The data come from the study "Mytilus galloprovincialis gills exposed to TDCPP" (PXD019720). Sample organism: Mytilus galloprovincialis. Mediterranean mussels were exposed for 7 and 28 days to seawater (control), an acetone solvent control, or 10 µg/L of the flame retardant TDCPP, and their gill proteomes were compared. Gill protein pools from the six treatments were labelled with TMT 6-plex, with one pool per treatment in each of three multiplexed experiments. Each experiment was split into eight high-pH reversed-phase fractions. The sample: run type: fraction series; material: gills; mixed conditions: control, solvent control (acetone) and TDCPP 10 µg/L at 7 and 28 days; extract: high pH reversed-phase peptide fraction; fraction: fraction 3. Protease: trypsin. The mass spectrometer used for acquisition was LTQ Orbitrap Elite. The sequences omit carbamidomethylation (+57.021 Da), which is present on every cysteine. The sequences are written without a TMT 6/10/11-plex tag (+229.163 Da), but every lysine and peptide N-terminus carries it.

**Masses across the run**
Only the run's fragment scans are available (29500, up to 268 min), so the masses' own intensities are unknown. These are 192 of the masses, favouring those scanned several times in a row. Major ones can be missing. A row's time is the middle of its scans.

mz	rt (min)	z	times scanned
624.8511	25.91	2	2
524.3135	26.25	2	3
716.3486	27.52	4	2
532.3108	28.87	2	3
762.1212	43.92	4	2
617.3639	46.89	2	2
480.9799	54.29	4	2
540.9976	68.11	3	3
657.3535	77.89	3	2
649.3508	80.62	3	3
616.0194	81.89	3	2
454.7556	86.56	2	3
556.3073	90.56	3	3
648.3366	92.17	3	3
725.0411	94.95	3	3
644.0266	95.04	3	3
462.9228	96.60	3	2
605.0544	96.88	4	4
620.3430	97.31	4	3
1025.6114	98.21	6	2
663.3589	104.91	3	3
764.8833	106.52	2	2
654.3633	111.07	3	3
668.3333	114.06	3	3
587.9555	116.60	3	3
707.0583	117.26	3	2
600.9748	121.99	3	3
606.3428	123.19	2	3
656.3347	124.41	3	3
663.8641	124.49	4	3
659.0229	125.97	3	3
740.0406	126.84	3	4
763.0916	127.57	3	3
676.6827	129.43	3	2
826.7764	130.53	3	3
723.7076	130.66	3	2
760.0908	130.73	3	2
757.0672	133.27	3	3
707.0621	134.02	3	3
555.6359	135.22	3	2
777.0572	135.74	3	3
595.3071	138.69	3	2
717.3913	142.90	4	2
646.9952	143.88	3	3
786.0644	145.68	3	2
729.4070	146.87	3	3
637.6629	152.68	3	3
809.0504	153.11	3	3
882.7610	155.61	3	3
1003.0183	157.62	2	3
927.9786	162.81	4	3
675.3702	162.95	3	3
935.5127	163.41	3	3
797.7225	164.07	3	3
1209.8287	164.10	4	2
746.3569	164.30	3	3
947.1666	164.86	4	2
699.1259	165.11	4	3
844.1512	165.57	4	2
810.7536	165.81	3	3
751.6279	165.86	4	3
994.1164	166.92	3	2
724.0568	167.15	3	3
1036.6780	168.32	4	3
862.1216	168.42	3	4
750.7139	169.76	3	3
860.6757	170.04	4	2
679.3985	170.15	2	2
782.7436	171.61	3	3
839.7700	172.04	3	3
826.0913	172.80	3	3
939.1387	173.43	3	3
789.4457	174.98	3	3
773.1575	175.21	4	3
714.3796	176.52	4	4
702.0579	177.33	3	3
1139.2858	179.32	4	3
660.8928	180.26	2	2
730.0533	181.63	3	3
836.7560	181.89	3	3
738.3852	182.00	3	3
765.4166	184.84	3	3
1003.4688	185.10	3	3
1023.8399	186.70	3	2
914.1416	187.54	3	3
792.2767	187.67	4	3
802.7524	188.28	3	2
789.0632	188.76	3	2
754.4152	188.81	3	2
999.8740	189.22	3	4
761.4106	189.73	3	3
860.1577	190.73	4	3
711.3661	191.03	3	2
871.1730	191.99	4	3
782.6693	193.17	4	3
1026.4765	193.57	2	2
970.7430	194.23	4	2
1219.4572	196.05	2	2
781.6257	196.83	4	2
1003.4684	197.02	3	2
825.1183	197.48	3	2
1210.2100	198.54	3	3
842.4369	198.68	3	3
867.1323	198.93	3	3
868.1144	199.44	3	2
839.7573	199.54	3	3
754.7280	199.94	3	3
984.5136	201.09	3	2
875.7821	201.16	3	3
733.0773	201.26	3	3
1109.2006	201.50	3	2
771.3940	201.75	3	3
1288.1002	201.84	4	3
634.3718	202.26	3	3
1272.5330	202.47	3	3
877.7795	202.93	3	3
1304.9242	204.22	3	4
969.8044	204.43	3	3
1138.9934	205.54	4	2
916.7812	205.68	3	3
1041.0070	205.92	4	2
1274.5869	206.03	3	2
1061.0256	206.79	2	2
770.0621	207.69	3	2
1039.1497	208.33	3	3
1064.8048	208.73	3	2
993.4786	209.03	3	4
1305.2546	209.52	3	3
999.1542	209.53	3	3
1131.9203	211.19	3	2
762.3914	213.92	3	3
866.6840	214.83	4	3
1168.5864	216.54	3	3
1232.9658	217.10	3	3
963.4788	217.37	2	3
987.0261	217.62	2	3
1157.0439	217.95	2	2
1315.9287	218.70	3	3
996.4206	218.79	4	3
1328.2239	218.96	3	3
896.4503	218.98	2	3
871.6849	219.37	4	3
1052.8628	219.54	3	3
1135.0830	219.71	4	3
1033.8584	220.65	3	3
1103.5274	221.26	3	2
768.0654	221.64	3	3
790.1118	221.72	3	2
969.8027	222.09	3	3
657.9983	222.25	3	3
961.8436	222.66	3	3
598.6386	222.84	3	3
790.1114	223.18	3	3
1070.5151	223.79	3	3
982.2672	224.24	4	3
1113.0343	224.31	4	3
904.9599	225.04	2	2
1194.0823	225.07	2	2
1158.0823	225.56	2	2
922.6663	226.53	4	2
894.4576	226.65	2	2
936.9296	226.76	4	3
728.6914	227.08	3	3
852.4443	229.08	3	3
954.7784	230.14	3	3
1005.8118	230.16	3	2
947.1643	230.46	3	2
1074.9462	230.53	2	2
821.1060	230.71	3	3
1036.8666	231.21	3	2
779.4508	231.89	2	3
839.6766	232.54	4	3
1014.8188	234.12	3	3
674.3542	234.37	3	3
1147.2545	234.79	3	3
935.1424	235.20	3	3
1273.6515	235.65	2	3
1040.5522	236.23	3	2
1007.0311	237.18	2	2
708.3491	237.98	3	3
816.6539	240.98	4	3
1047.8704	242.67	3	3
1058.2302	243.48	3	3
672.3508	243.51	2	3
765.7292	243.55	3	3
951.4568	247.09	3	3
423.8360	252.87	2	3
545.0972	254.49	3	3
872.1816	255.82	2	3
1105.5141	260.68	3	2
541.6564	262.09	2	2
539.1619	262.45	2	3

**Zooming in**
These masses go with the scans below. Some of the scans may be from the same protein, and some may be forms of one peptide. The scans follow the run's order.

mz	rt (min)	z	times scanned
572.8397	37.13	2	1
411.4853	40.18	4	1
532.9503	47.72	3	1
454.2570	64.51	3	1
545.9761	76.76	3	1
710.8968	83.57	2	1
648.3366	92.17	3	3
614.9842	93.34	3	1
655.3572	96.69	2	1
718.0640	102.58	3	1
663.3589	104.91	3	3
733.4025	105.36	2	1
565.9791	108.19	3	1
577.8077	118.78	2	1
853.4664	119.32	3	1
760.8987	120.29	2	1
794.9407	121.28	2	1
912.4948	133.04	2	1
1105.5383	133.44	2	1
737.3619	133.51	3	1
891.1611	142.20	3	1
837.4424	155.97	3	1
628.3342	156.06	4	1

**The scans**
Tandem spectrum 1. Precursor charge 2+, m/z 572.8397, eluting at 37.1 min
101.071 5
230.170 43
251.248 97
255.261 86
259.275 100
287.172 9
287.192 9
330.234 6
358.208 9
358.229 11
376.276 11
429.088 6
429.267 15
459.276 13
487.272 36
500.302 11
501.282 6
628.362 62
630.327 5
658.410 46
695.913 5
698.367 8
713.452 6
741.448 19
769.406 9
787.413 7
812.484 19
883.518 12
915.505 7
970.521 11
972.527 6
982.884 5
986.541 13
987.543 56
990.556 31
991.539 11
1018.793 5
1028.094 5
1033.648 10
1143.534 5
Sequences that fit:
  GAEPNAK (95%)
From: EF-hand domain-containing protein (MGAL_10B019605, A0A8B6G4C5)
Ion assignments:
376.276,y1 +K
658.410,y4 +PNA
287.192,b1 +G
358.229,b2 +A
487.272,b3 +E
698.367,b5 +PN
769.406,b6 +A
330.234,a2
459.276,a3
230.170,whole tag

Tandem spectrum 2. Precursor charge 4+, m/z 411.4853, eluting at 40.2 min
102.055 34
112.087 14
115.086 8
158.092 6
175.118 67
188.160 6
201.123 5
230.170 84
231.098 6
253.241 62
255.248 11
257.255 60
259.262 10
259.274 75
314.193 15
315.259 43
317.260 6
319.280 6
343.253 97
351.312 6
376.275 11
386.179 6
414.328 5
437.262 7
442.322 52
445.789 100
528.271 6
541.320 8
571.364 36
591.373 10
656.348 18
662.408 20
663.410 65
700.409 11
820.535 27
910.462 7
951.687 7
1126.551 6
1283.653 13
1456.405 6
Sequences that fit:
  LVEENRDNIRR (99%)
From: Rootletin (MGAL_10B030738, A0A8B6DTX0)
Ion assignments:
175.118,y1 +R
343.253,b1 +L
442.322,b2 +V
571.364,b3 +E
700.409,b4 +E
158.092,y1-NH3
314.193,y2-NH3
541.320,y4-NH3
656.348,y5-NH3
528.271,y8-NH3++
1283.653,y10-NH3
315.259,a1
414.328,a2
386.179,internal NRD
102.055,E immonium
112.087,R-NH3 immonium
230.170,whole tag

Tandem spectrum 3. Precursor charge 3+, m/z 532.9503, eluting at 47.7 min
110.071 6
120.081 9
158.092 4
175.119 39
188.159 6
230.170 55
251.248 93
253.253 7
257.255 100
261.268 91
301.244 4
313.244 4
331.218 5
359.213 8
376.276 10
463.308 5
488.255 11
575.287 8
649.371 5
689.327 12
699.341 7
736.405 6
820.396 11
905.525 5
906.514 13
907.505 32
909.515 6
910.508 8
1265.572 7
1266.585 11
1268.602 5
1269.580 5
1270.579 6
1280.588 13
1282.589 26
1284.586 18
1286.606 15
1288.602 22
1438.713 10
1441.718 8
Sequences that fit:
  EESNNKFDR (80%)
  anything else (20%)
From: Rootletin (MGAL_10B030738, A0A8B6DTX0), if the peptide is right
Ion assignments:
175.119,y1 +R
359.213,b1 +E
488.255,b2 +E
575.287,b3 +S
689.327,b4 +N
158.092,y1-NH3
331.218,a1
120.081,F immonium
230.170,whole tag

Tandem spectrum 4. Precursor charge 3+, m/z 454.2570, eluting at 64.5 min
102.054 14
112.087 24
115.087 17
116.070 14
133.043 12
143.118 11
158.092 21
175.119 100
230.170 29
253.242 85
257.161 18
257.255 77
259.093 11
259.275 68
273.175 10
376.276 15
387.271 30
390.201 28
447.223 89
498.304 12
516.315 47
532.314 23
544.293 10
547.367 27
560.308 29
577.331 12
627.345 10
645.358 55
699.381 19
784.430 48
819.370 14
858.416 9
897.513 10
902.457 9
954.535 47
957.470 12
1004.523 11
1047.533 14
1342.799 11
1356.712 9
Sequences that fit:
  CGIREELVR (99%)
From: Rootletin (MGAL_10B030738, A0A8B6DTX0)
Ion assignments:
175.119,y1 +R
387.271,y3 +LV
516.315,y4 +E
645.358,y5 +E
390.201,b1 +C
447.223,b2 +G
560.308,b3 +I
544.293,b7++
158.092,y1-NH3
257.161,y2-NH3
498.304,y4-H2O
627.345,y5-H2O
784.430,y6-NH3
897.513,y7-NH3
954.535,y8-NH3
699.381,b4-NH3
957.470,b6-NH3
532.314,a3
259.093,internal EE
102.054,E immonium
112.087,R-NH3 immonium
133.043,C(cam) immonium
230.170,whole tag

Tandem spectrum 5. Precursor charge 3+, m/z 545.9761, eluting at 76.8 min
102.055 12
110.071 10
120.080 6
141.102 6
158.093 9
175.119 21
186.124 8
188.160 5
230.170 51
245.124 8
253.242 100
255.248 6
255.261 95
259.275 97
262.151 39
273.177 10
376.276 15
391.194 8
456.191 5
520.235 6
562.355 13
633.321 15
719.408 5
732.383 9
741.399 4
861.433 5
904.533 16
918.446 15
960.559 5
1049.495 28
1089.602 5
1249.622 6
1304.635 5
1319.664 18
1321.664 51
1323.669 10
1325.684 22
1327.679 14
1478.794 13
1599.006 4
Sequences that fit:
  KMGEVIEESR (99%)
From: Rootletin (MGAL_10B030738, A0A8B6DTX0)
Ion assignments:
175.119,y1 +R
262.151,y2 +S
391.194,y3 +E
520.235,y4 +E
633.321,y5 +I
732.383,y6 +V
861.433,y7 +E
918.446,y8 +G
1049.495,y9 +M
904.533,b4
158.093,y1-NH3
245.124,y2-NH3
102.055,E immonium
230.170,whole tag

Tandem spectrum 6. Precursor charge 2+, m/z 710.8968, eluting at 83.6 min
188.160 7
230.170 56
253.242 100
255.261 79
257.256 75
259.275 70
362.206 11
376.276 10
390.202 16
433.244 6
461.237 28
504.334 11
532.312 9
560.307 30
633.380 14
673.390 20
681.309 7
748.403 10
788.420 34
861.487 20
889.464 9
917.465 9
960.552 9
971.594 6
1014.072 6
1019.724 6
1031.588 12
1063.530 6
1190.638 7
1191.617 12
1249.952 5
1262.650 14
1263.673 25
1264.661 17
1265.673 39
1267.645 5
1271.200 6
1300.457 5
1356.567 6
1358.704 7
Sequences that fit:
  CAVLDEQK (99%)
From: Rootletin (MGAL_10B030738, A0A8B6DTX0)
Ion assignments:
376.276,y1 +K
504.334,y2 +Q
633.380,y3 +E
748.403,y4 +D
861.487,y5 +L
960.552,y6 +V
1031.588,y7 +A
390.202,b1 +C
461.237,b2 +A
560.307,b3 +V
673.390,b4 +L
788.420,b5 +D
917.465,b6 +E
362.206,a1
433.244,a2
532.312,a3
889.464,a6
230.170,whole tag

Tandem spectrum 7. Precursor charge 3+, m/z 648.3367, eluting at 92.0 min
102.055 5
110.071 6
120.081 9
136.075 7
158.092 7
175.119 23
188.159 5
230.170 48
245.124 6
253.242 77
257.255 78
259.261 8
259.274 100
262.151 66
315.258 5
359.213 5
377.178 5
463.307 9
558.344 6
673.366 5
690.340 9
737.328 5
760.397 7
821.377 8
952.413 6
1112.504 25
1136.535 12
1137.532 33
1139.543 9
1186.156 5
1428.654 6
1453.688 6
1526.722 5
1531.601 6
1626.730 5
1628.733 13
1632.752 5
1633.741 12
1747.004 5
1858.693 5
Sequences that fit:
  EKDYQMALEDSR (98%)
From: Rootletin (MGAL_10B030738, A0A8B6DTX0)
Ion assignments:
175.119,y1 +R
262.151,y2 +S
377.178,y3 +D
690.340,y6 +ALE
821.377,y7 +M
1112.504,y9 +YQ
359.213,b1 +E
158.092,y1-NH3
245.124,y2-NH3
102.055,E immonium
136.075,Y immonium
230.170,whole tag

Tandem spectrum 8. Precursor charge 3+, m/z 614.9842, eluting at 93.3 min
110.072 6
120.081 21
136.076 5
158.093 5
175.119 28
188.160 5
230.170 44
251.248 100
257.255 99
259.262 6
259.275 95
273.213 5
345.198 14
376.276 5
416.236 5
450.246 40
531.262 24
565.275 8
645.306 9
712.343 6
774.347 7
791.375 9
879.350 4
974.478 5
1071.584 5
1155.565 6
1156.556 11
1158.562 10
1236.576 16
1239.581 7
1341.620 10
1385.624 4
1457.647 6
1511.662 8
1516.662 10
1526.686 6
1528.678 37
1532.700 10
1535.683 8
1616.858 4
Sequences that fit:
  DADNEKFDFQR (99%)
From: Rootletin (MGAL_10B030738, A0A8B6DTX0)
Ion assignments:
175.119,y1 +R
450.246,y3 +FQ
565.275,y4 +D
712.343,y5 +F
345.198,b1 +D
416.236,b2 +A
531.262,b3 +D
645.306,b4 +N
774.347,b5 +E
158.093,y1-NH3
120.081,F immonium
230.170,whole tag

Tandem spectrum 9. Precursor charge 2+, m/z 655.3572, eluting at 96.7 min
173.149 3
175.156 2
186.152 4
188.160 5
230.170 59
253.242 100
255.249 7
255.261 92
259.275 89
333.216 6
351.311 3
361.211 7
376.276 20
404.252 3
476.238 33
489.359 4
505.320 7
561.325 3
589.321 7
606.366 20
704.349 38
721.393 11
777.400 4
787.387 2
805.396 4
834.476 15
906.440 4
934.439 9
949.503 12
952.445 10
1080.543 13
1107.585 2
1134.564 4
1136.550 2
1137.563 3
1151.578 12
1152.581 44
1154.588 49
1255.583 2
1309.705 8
Sequences that fit:
  MDLDTEK (99%)
From: Rootletin (MGAL_10B030738, A0A8B6DTX0)
Ion assignments:
376.276,y1 +K
505.320,y2 +E
606.366,y3 +T
721.393,y4 +D
834.476,y5 +L
949.503,y6 +D
361.211,b1 +M
476.238,b2 +D
589.321,b3 +L
704.349,b4 +D
805.396,b5 +T
934.439,b6 +E
787.387,b5-H2O
333.216,a1
561.325,a3
777.400,a5
906.440,a6
1309.705,precursor
230.170,whole tag

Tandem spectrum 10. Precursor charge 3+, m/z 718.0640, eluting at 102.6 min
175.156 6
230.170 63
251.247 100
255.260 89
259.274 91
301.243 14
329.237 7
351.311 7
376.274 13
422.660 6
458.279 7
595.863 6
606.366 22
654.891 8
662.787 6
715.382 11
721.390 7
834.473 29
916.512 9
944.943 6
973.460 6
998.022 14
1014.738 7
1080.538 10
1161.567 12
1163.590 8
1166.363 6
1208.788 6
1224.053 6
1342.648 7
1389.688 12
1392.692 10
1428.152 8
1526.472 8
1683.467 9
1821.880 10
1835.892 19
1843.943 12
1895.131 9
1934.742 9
Relative to scan 9, the neutral mass is about 842.47 Da heavier. Shared peaks include that scan's y1, y3, y4 and y5.
Sequences that fit:
  VEQEKMDLDTEK (99%)
From: Rootletin (MGAL_10B030738, A0A8B6DTX0)
Ion assignments:
376.274,y1 +K
606.366,y3 +TE
721.390,y4 +D
834.473,y5 +L
1080.538,y7 +MD
329.237,b1 +V
458.279,b2 +E
715.382,b4 +QE
301.243,a1
230.170,whole tag

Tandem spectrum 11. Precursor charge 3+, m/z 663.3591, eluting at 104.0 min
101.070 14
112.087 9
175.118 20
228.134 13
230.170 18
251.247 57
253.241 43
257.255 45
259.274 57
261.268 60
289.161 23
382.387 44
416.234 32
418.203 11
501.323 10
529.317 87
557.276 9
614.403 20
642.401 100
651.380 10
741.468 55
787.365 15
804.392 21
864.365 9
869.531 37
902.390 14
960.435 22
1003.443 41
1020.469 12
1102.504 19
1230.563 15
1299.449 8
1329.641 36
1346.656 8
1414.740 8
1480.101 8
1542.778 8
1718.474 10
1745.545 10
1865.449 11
Sequences that fit:
  GELIVQVTDTERENR (99%)
From: Rootletin (MGAL_10B030738, A0A8B6DTX0)
Ion assignments:
175.118,y1 +R
289.161,y2 +N
418.203,y3 +E
804.392,y6 +TER
1020.469,y8 +TD
1346.656,y11 +VQV
416.234,b2 +GE
529.317,b3 +L
642.401,b4 +I
741.468,b5 +V
869.531,b6 +Q
557.276,y4-NH3
787.365,y6-NH3
902.390,y7-NH3
1003.443,y8-NH3
1102.504,y9-NH3
1230.563,y10-NH3
1329.641,y11-NH3
501.323,a3
614.403,a4
228.134,internal VQ
101.070,Q immonium
112.087,R-NH3 immonium
230.170,whole tag

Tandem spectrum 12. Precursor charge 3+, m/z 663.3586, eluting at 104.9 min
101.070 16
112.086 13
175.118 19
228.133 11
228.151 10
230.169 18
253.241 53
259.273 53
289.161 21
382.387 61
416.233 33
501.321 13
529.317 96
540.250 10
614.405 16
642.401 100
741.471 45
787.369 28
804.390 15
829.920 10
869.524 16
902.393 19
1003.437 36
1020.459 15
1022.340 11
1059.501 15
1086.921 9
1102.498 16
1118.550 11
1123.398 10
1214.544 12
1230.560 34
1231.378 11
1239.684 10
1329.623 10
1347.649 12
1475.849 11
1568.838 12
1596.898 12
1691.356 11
The same precursor as scan 11. The peaks in common include that scan's b3, b4, b5, b6, y1, y2, y6 and y8.
Sequences that fit:
  GELIVQVTDTERENR (99%)
From: Rootletin (MGAL_10B030738, A0A8B6DTX0)
Ion assignments:
175.118,y1 +R
289.161,y2 +N
804.390,y6
1020.459,y8 +TD
416.233,b2 +GE
529.317,b3 +L
642.401,b4 +I
741.471,b5 +V
869.524,b6 +Q
787.369,y6-NH3
902.393,y7-NH3
1003.437,y8-NH3
1102.498,y9-NH3
1230.560,y10-NH3
1329.623,y11-NH3
501.321,a3
614.405,a4
228.133,internal VQ
101.070,Q immonium
112.086,R-NH3 immonium
230.169,whole tag

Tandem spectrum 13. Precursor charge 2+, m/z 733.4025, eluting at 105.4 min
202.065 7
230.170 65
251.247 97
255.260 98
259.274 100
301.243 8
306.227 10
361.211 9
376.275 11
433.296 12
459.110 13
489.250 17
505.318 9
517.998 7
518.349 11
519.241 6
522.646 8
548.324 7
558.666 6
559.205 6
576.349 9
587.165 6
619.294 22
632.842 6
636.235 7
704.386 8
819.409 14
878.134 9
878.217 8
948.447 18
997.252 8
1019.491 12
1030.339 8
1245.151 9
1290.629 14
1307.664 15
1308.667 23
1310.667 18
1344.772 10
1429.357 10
Sequences that fit:
  MEELSEAAK (90%)
From: Eukaryotic translation initiation factor 5 (MGAL_10B091495, A0A8B6DGB3)
Ion assignments:
376.275,y1 +K
518.349,y3 +AA
361.211,b1 +M
619.294,b3 +EE
819.409,b5 +LS
948.447,b6 +E
1019.491,b7 +A
230.170,whole tag

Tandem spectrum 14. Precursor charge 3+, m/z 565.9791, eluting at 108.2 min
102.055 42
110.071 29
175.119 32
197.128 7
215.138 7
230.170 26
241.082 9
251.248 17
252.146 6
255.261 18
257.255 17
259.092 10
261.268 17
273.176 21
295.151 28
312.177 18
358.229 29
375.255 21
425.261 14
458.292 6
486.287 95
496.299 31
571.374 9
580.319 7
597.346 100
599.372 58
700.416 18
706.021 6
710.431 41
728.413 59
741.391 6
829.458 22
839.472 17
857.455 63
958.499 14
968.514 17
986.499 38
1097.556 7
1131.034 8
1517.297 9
Sequences that fit:
  QQLEEEITAIHR (99%)
From: Rootletin (MGAL_10B030738, A0A8B6DTX0)
Ion assignments:
175.119,y1 +R
312.177,y2 +H
425.261,y3 +I
496.299,y4 +A
597.346,y5 +T
710.431,y6 +I
839.472,y7 +E
968.514,y8 +E
1097.556,y9 +E
358.229,b1 +Q
486.287,b2 +Q
599.372,b3 +L
728.413,b4 +E
857.455,b5 +E
986.499,b6 +E
295.151,y2-NH3
580.319,y5-NH3
458.292,a2
571.374,a3
700.416,a4
829.458,a5
958.499,a6
197.128,internal IT-H2O
215.138,internal IT
241.082,internal EE-H2O
259.092,internal EE
102.055,E immonium
110.071,H immonium
230.170,whole tag

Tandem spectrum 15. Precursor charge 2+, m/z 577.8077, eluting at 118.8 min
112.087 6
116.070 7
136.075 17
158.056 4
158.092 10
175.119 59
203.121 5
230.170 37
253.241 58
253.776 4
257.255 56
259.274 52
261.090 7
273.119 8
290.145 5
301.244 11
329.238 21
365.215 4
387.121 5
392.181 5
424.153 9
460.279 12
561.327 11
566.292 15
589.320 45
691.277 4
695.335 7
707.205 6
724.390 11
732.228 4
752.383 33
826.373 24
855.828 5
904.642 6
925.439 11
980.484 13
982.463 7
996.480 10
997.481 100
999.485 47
Sequences that fit:
  VMEYLDR (99%)
From: Serine hydroxymethyltransferase (MGAL_10B048734, A0A8B6GKD8)
Ion assignments:
175.119,y1 +R
290.145,y2 +D
566.292,y4 +YL
695.335,y5 +E
826.373,y6 +M
329.238,b1 +V
460.279,b2 +M
589.320,b3 +E
752.383,b4 +Y
158.092,y1-NH3
273.119,y2-NH3
301.244,a1
561.327,a3
724.390,a4
392.181,internal YLD
424.153,internal MEY
112.087,R-NH3 immonium
136.075,Y immonium
230.170,whole tag

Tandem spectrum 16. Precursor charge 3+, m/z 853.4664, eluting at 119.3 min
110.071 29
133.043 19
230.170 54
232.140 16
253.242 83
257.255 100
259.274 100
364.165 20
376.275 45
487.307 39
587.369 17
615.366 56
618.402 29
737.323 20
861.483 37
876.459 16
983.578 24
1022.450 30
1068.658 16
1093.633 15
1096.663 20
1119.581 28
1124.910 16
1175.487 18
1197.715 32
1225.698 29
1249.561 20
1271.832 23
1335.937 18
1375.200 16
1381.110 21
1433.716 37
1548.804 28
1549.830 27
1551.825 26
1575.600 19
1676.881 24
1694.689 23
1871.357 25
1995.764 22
Sequences that fit:
  RNLEIQLENTGAENEELK (90%)
From: Rootletin (MGAL_10B030738, A0A8B6DTX0)
Ion assignments:
376.275,y1 +K
618.402,y3 +EL
861.483,y5 +NE
983.578,b6
1096.663,b7 +L
1225.698,b8 +E
1551.825,b12-NH3
1197.715,a8
230.170,whole tag

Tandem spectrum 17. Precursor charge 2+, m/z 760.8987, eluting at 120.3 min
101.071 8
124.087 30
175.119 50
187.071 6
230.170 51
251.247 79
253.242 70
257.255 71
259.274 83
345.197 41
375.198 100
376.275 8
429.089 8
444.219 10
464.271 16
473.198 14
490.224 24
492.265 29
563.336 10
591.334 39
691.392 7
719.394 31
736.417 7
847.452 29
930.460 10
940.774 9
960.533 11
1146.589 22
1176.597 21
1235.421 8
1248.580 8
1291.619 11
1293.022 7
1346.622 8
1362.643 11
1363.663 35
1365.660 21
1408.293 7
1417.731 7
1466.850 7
Sequences that fit:
  DFVQQLAN[Deamidated]AER (99%)
From: Rootletin (MGAL_10B030738, A0A8B6DTX0)
Ion assignments:
175.119,y1 +R
375.198,y3 +AE
490.224,y4 +N[Deamidated]
930.460,y8
1176.597,y10 +FV
345.197,b1 +D
492.265,b2 +F
591.334,b3 +V
719.394,b4 +Q
847.452,b5 +Q
960.533,b6 +L
1146.589,b8 +AN[Deamidated]
473.198,y4-NH3
464.271,a2
563.336,a3
691.392,a4
187.071,internal AN[Deamidated]
101.071,Q immonium
230.170,whole tag

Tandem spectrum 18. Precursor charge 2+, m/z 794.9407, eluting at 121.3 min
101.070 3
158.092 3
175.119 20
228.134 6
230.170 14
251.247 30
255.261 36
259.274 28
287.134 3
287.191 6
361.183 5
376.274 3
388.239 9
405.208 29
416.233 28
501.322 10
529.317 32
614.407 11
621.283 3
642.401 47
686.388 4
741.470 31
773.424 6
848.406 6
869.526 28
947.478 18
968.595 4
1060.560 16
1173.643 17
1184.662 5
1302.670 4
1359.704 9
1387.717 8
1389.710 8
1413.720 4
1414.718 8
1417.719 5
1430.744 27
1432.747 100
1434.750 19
Against scan 12, the neutral mass is about 399.19 Da lighter. The peaks in common include scan 12's b2, b3, b4, b5, b6 and y1. Moved by the same mass: scan 12's y6 to 405.208 (y3 here), y8 to 621.283 (y5 here).
Sequences that fit:
  GELIVQVTDTER (99%)
From: Rootletin (MGAL_10B030738, A0A8B6DTX0)
Ion assignments:
175.119,y1 +R
405.208,y3 +TE
621.283,y5 +TD
848.406,y7 +QV
947.478,y8 +V
1060.560,y9 +I
1173.643,y10 +L
287.191,b1 +G
416.233,b2 +E
529.317,b3 +L
642.401,b4 +I
741.470,b5 +V
869.526,b6 +Q
968.595,b7 +V
1184.662,b9 +TD
158.092,y1-NH3
287.134,y2-NH3
388.239,a2
501.322,a3
614.407,a4
228.134,internal VQ
101.070,Q immonium
230.170,whole tag

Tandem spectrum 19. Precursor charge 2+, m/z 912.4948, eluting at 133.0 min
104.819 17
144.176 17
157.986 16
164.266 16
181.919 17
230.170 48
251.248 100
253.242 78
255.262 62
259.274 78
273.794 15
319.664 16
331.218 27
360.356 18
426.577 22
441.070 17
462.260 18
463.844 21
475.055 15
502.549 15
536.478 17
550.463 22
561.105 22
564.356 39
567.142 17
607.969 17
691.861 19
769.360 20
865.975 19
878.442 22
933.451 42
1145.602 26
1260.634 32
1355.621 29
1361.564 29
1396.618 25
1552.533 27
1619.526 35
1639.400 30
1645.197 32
Sequences that fit:
  TMLNEDLVDSTK (90%)
From: Hydroxysteroid dehydrogenase-like protein 2 (MGAL_10B011465, A0A8B6BVE0)
Ion assignments:
564.356,y3 +STK
331.218,b1 +T
462.260,b2 +M
933.451,b6
1145.602,b8 +LV
1260.634,b9 +D
230.170,whole tag

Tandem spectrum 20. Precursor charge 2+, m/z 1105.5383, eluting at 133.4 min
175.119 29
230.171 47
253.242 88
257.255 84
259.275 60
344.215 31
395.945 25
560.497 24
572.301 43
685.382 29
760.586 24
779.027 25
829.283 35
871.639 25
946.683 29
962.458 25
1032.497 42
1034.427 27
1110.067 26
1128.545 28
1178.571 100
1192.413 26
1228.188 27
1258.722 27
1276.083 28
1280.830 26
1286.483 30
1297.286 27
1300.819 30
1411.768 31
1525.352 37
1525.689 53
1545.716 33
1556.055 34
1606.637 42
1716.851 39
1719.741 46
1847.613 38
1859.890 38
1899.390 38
Sequences that fit:
  NNNLTMDLANANVEYER (90%)
From: Rootletin (MGAL_10B030738, A0A8B6DTX0)
Ion assignments:
175.119,y1 +R
1178.571,y10
1525.689,y13 +TMD
344.215,b1 +N
572.301,b3 +NN
685.382,b4 +L
1032.497,b7 +TMD
1128.545,b8-NH3
230.171,whole tag

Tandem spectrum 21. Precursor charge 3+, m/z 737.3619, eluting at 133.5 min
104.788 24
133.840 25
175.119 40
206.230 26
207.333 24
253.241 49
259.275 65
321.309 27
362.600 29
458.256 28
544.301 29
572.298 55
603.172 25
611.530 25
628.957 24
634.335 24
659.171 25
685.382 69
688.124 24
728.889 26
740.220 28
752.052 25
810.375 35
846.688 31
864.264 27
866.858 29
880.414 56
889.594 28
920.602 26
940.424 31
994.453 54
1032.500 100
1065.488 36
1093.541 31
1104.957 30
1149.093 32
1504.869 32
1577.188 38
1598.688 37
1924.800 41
Same neutral mass as scan 20, at another charge and at about the same time. Recurring here: scan 20's b3, b4, b7 and y1.
Sequences that fit:
  NNNLTMDLANANVEYER (99%)
From: Rootletin (MGAL_10B030738, A0A8B6DTX0)
Ion assignments:
175.119,y1 +R
880.414,y7
994.453,y8 +N
1065.488,y9 +A
458.256,b2 +NN
572.298,b3 +N
685.382,b4 +L
1032.500,b7 +TMD
544.301,a3

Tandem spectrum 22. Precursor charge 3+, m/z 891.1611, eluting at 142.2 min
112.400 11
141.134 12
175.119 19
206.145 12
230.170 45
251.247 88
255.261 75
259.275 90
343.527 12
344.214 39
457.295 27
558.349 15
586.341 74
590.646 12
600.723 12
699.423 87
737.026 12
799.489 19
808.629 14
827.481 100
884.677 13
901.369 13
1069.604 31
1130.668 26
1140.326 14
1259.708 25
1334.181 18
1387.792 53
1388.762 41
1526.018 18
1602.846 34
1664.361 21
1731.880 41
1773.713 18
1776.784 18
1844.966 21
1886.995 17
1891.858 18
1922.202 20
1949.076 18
Sequences that fit:
  NLEIQLENTGAENEELKLR (99%)
From: Rootletin (MGAL_10B030738, A0A8B6DTX0)
Ion assignments:
175.119,y1 +R
1130.668,y7
1259.708,y8 +E
1387.792,y10 +GA
1602.846,y12 +NT
1731.880,y13 +E
1844.966,y14 +L
344.214,b1 +N
457.295,b2 +L
586.341,b3 +E
699.423,b4 +I
827.481,b5 +Q
1069.604,b7 +LE
558.349,a3
799.489,a5
230.170,whole tag

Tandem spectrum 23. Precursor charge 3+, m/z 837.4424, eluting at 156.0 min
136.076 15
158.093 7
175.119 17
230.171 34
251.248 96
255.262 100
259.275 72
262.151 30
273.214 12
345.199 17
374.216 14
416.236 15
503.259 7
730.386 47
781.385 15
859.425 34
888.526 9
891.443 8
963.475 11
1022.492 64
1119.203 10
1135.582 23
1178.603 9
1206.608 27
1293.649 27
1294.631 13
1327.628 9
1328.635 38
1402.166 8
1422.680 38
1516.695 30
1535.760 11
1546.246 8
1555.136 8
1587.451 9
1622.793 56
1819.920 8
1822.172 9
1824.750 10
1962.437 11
Sequences that fit:
  ADKDSLESALYEVQEQAR (99%)
From: Rootletin (MGAL_10B030738, A0A8B6DTX0)
Ion assignments:
175.119,y1 +R
374.216,y3 +QA
503.259,y4 +E
730.386,y6 +VQ
859.425,y7 +E
1022.492,y8 +Y
1135.582,y9 +L
1206.608,y10 +A
1293.649,y11 +S
1422.680,y12 +E
1535.760,y13 +L
1622.793,y14 +S
416.236,b2 +AD
888.526,b4 +KD
158.093,y1-NH3
273.214,a1
136.076,Y immonium
230.171,whole tag

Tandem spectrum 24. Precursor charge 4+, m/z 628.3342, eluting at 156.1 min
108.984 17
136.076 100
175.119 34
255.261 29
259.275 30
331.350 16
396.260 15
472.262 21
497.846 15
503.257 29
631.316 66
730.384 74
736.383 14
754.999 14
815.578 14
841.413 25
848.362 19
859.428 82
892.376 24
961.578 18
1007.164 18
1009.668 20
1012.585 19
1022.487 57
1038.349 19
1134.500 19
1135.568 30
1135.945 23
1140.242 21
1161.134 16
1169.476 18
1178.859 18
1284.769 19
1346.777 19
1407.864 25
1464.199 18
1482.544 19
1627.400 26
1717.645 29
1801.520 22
Same neutral mass as scan 23, at another charge and at about the same time. Recurring here: scan 23's y1, y4, y6, y7, y8 and y9.
Sequences that fit:
  ADKDSLESALYEVQEQAR (90%)
From: Rootletin (MGAL_10B030738, A0A8B6DTX0)
Ion assignments:
175.119,y1 +R
503.257,y4 +EQA
631.316,y5 +Q
730.384,y6 +V
859.428,y7 +E
1022.487,y8 +Y
1135.568,y9 +L
841.413,y7-H2O
136.076,Y immonium

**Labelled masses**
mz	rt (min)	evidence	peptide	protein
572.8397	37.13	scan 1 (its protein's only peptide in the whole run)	GAEPNAK	EF-hand domain-containing protein (A0A8B6G4C5) (rests on one peptide)
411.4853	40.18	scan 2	LVEENRDNIRR	Rootletin (A0A8B6DTX0)
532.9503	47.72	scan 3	EESNNKFDR (uncertain)	Rootletin (A0A8B6DTX0), if the peptide is right
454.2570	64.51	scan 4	CGIREELVR	Rootletin (A0A8B6DTX0)
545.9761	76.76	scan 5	KMGEVIEESR	Rootletin (A0A8B6DTX0)
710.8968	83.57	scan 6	CAVLDEQK	Rootletin (A0A8B6DTX0)
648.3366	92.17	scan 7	EKDYQMALEDSR	Rootletin (A0A8B6DTX0)
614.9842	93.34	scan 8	DADNEKFDFQR	Rootletin (A0A8B6DTX0)
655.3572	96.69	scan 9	MDLDTEK	Rootletin (A0A8B6DTX0)
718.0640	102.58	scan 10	VEQEKMDLDTEK	Rootletin (A0A8B6DTX0)
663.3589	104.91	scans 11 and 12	GELIVQVTDTERENR	Rootletin (A0A8B6DTX0)
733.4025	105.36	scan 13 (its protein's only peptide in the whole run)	MEELSEAAK	Eukaryotic translation initiation factor 5 (A0A8B6DGB3) (rests on one peptide)
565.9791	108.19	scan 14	QQLEEEITAIHR	Rootletin (A0A8B6DTX0)
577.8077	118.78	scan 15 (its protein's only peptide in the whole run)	VMEYLDR	Serine hydroxymethyltransferase (A0A8B6GKD8) (rests on one peptide)
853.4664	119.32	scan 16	RNLEIQLENTGAENEELK	Rootletin (A0A8B6DTX0)
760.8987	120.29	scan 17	DFVQQLAN[Deamidated]AER	Rootletin (A0A8B6DTX0)
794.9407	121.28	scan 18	GELIVQVTDTER	Rootletin (A0A8B6DTX0)
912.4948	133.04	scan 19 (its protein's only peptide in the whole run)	TMLNEDLVDSTK	Hydroxysteroid dehydrogenase-like protein 2 (A0A8B6BVE0) (rests on one peptide)
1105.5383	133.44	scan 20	NNNLTMDLANANVEYER	Rootletin (A0A8B6DTX0)
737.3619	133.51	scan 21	NNNLTMDLANANVEYER	Rootletin (A0A8B6DTX0)
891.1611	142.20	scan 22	NLEIQLENTGAENEELKLR	Rootletin (A0A8B6DTX0)
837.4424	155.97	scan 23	ADKDSLESALYEVQEQAR	Rootletin (A0A8B6DTX0)
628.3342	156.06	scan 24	ADKDSLESALYEVQEQAR	Rootletin (A0A8B6DTX0)

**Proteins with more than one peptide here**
- Scans 2, 4, 5, 6, 7, 8, 9, 10, 11, 12, 14, 16, 17, 18, 20, 21, 22, 23 and 24: 16 peptides of Rootletin (MGAL_10B030738, A0A8B6DTX0). These scans cover residues 820-840, 855-866, 918-932, 943-960, 995-1005, 1117-1133, 1204-1214, 1286-1293, 1390-1399, 1402-1413, 1424-1443 and 1573-1583 of its 1630 residues. Scan 3 may belong here too.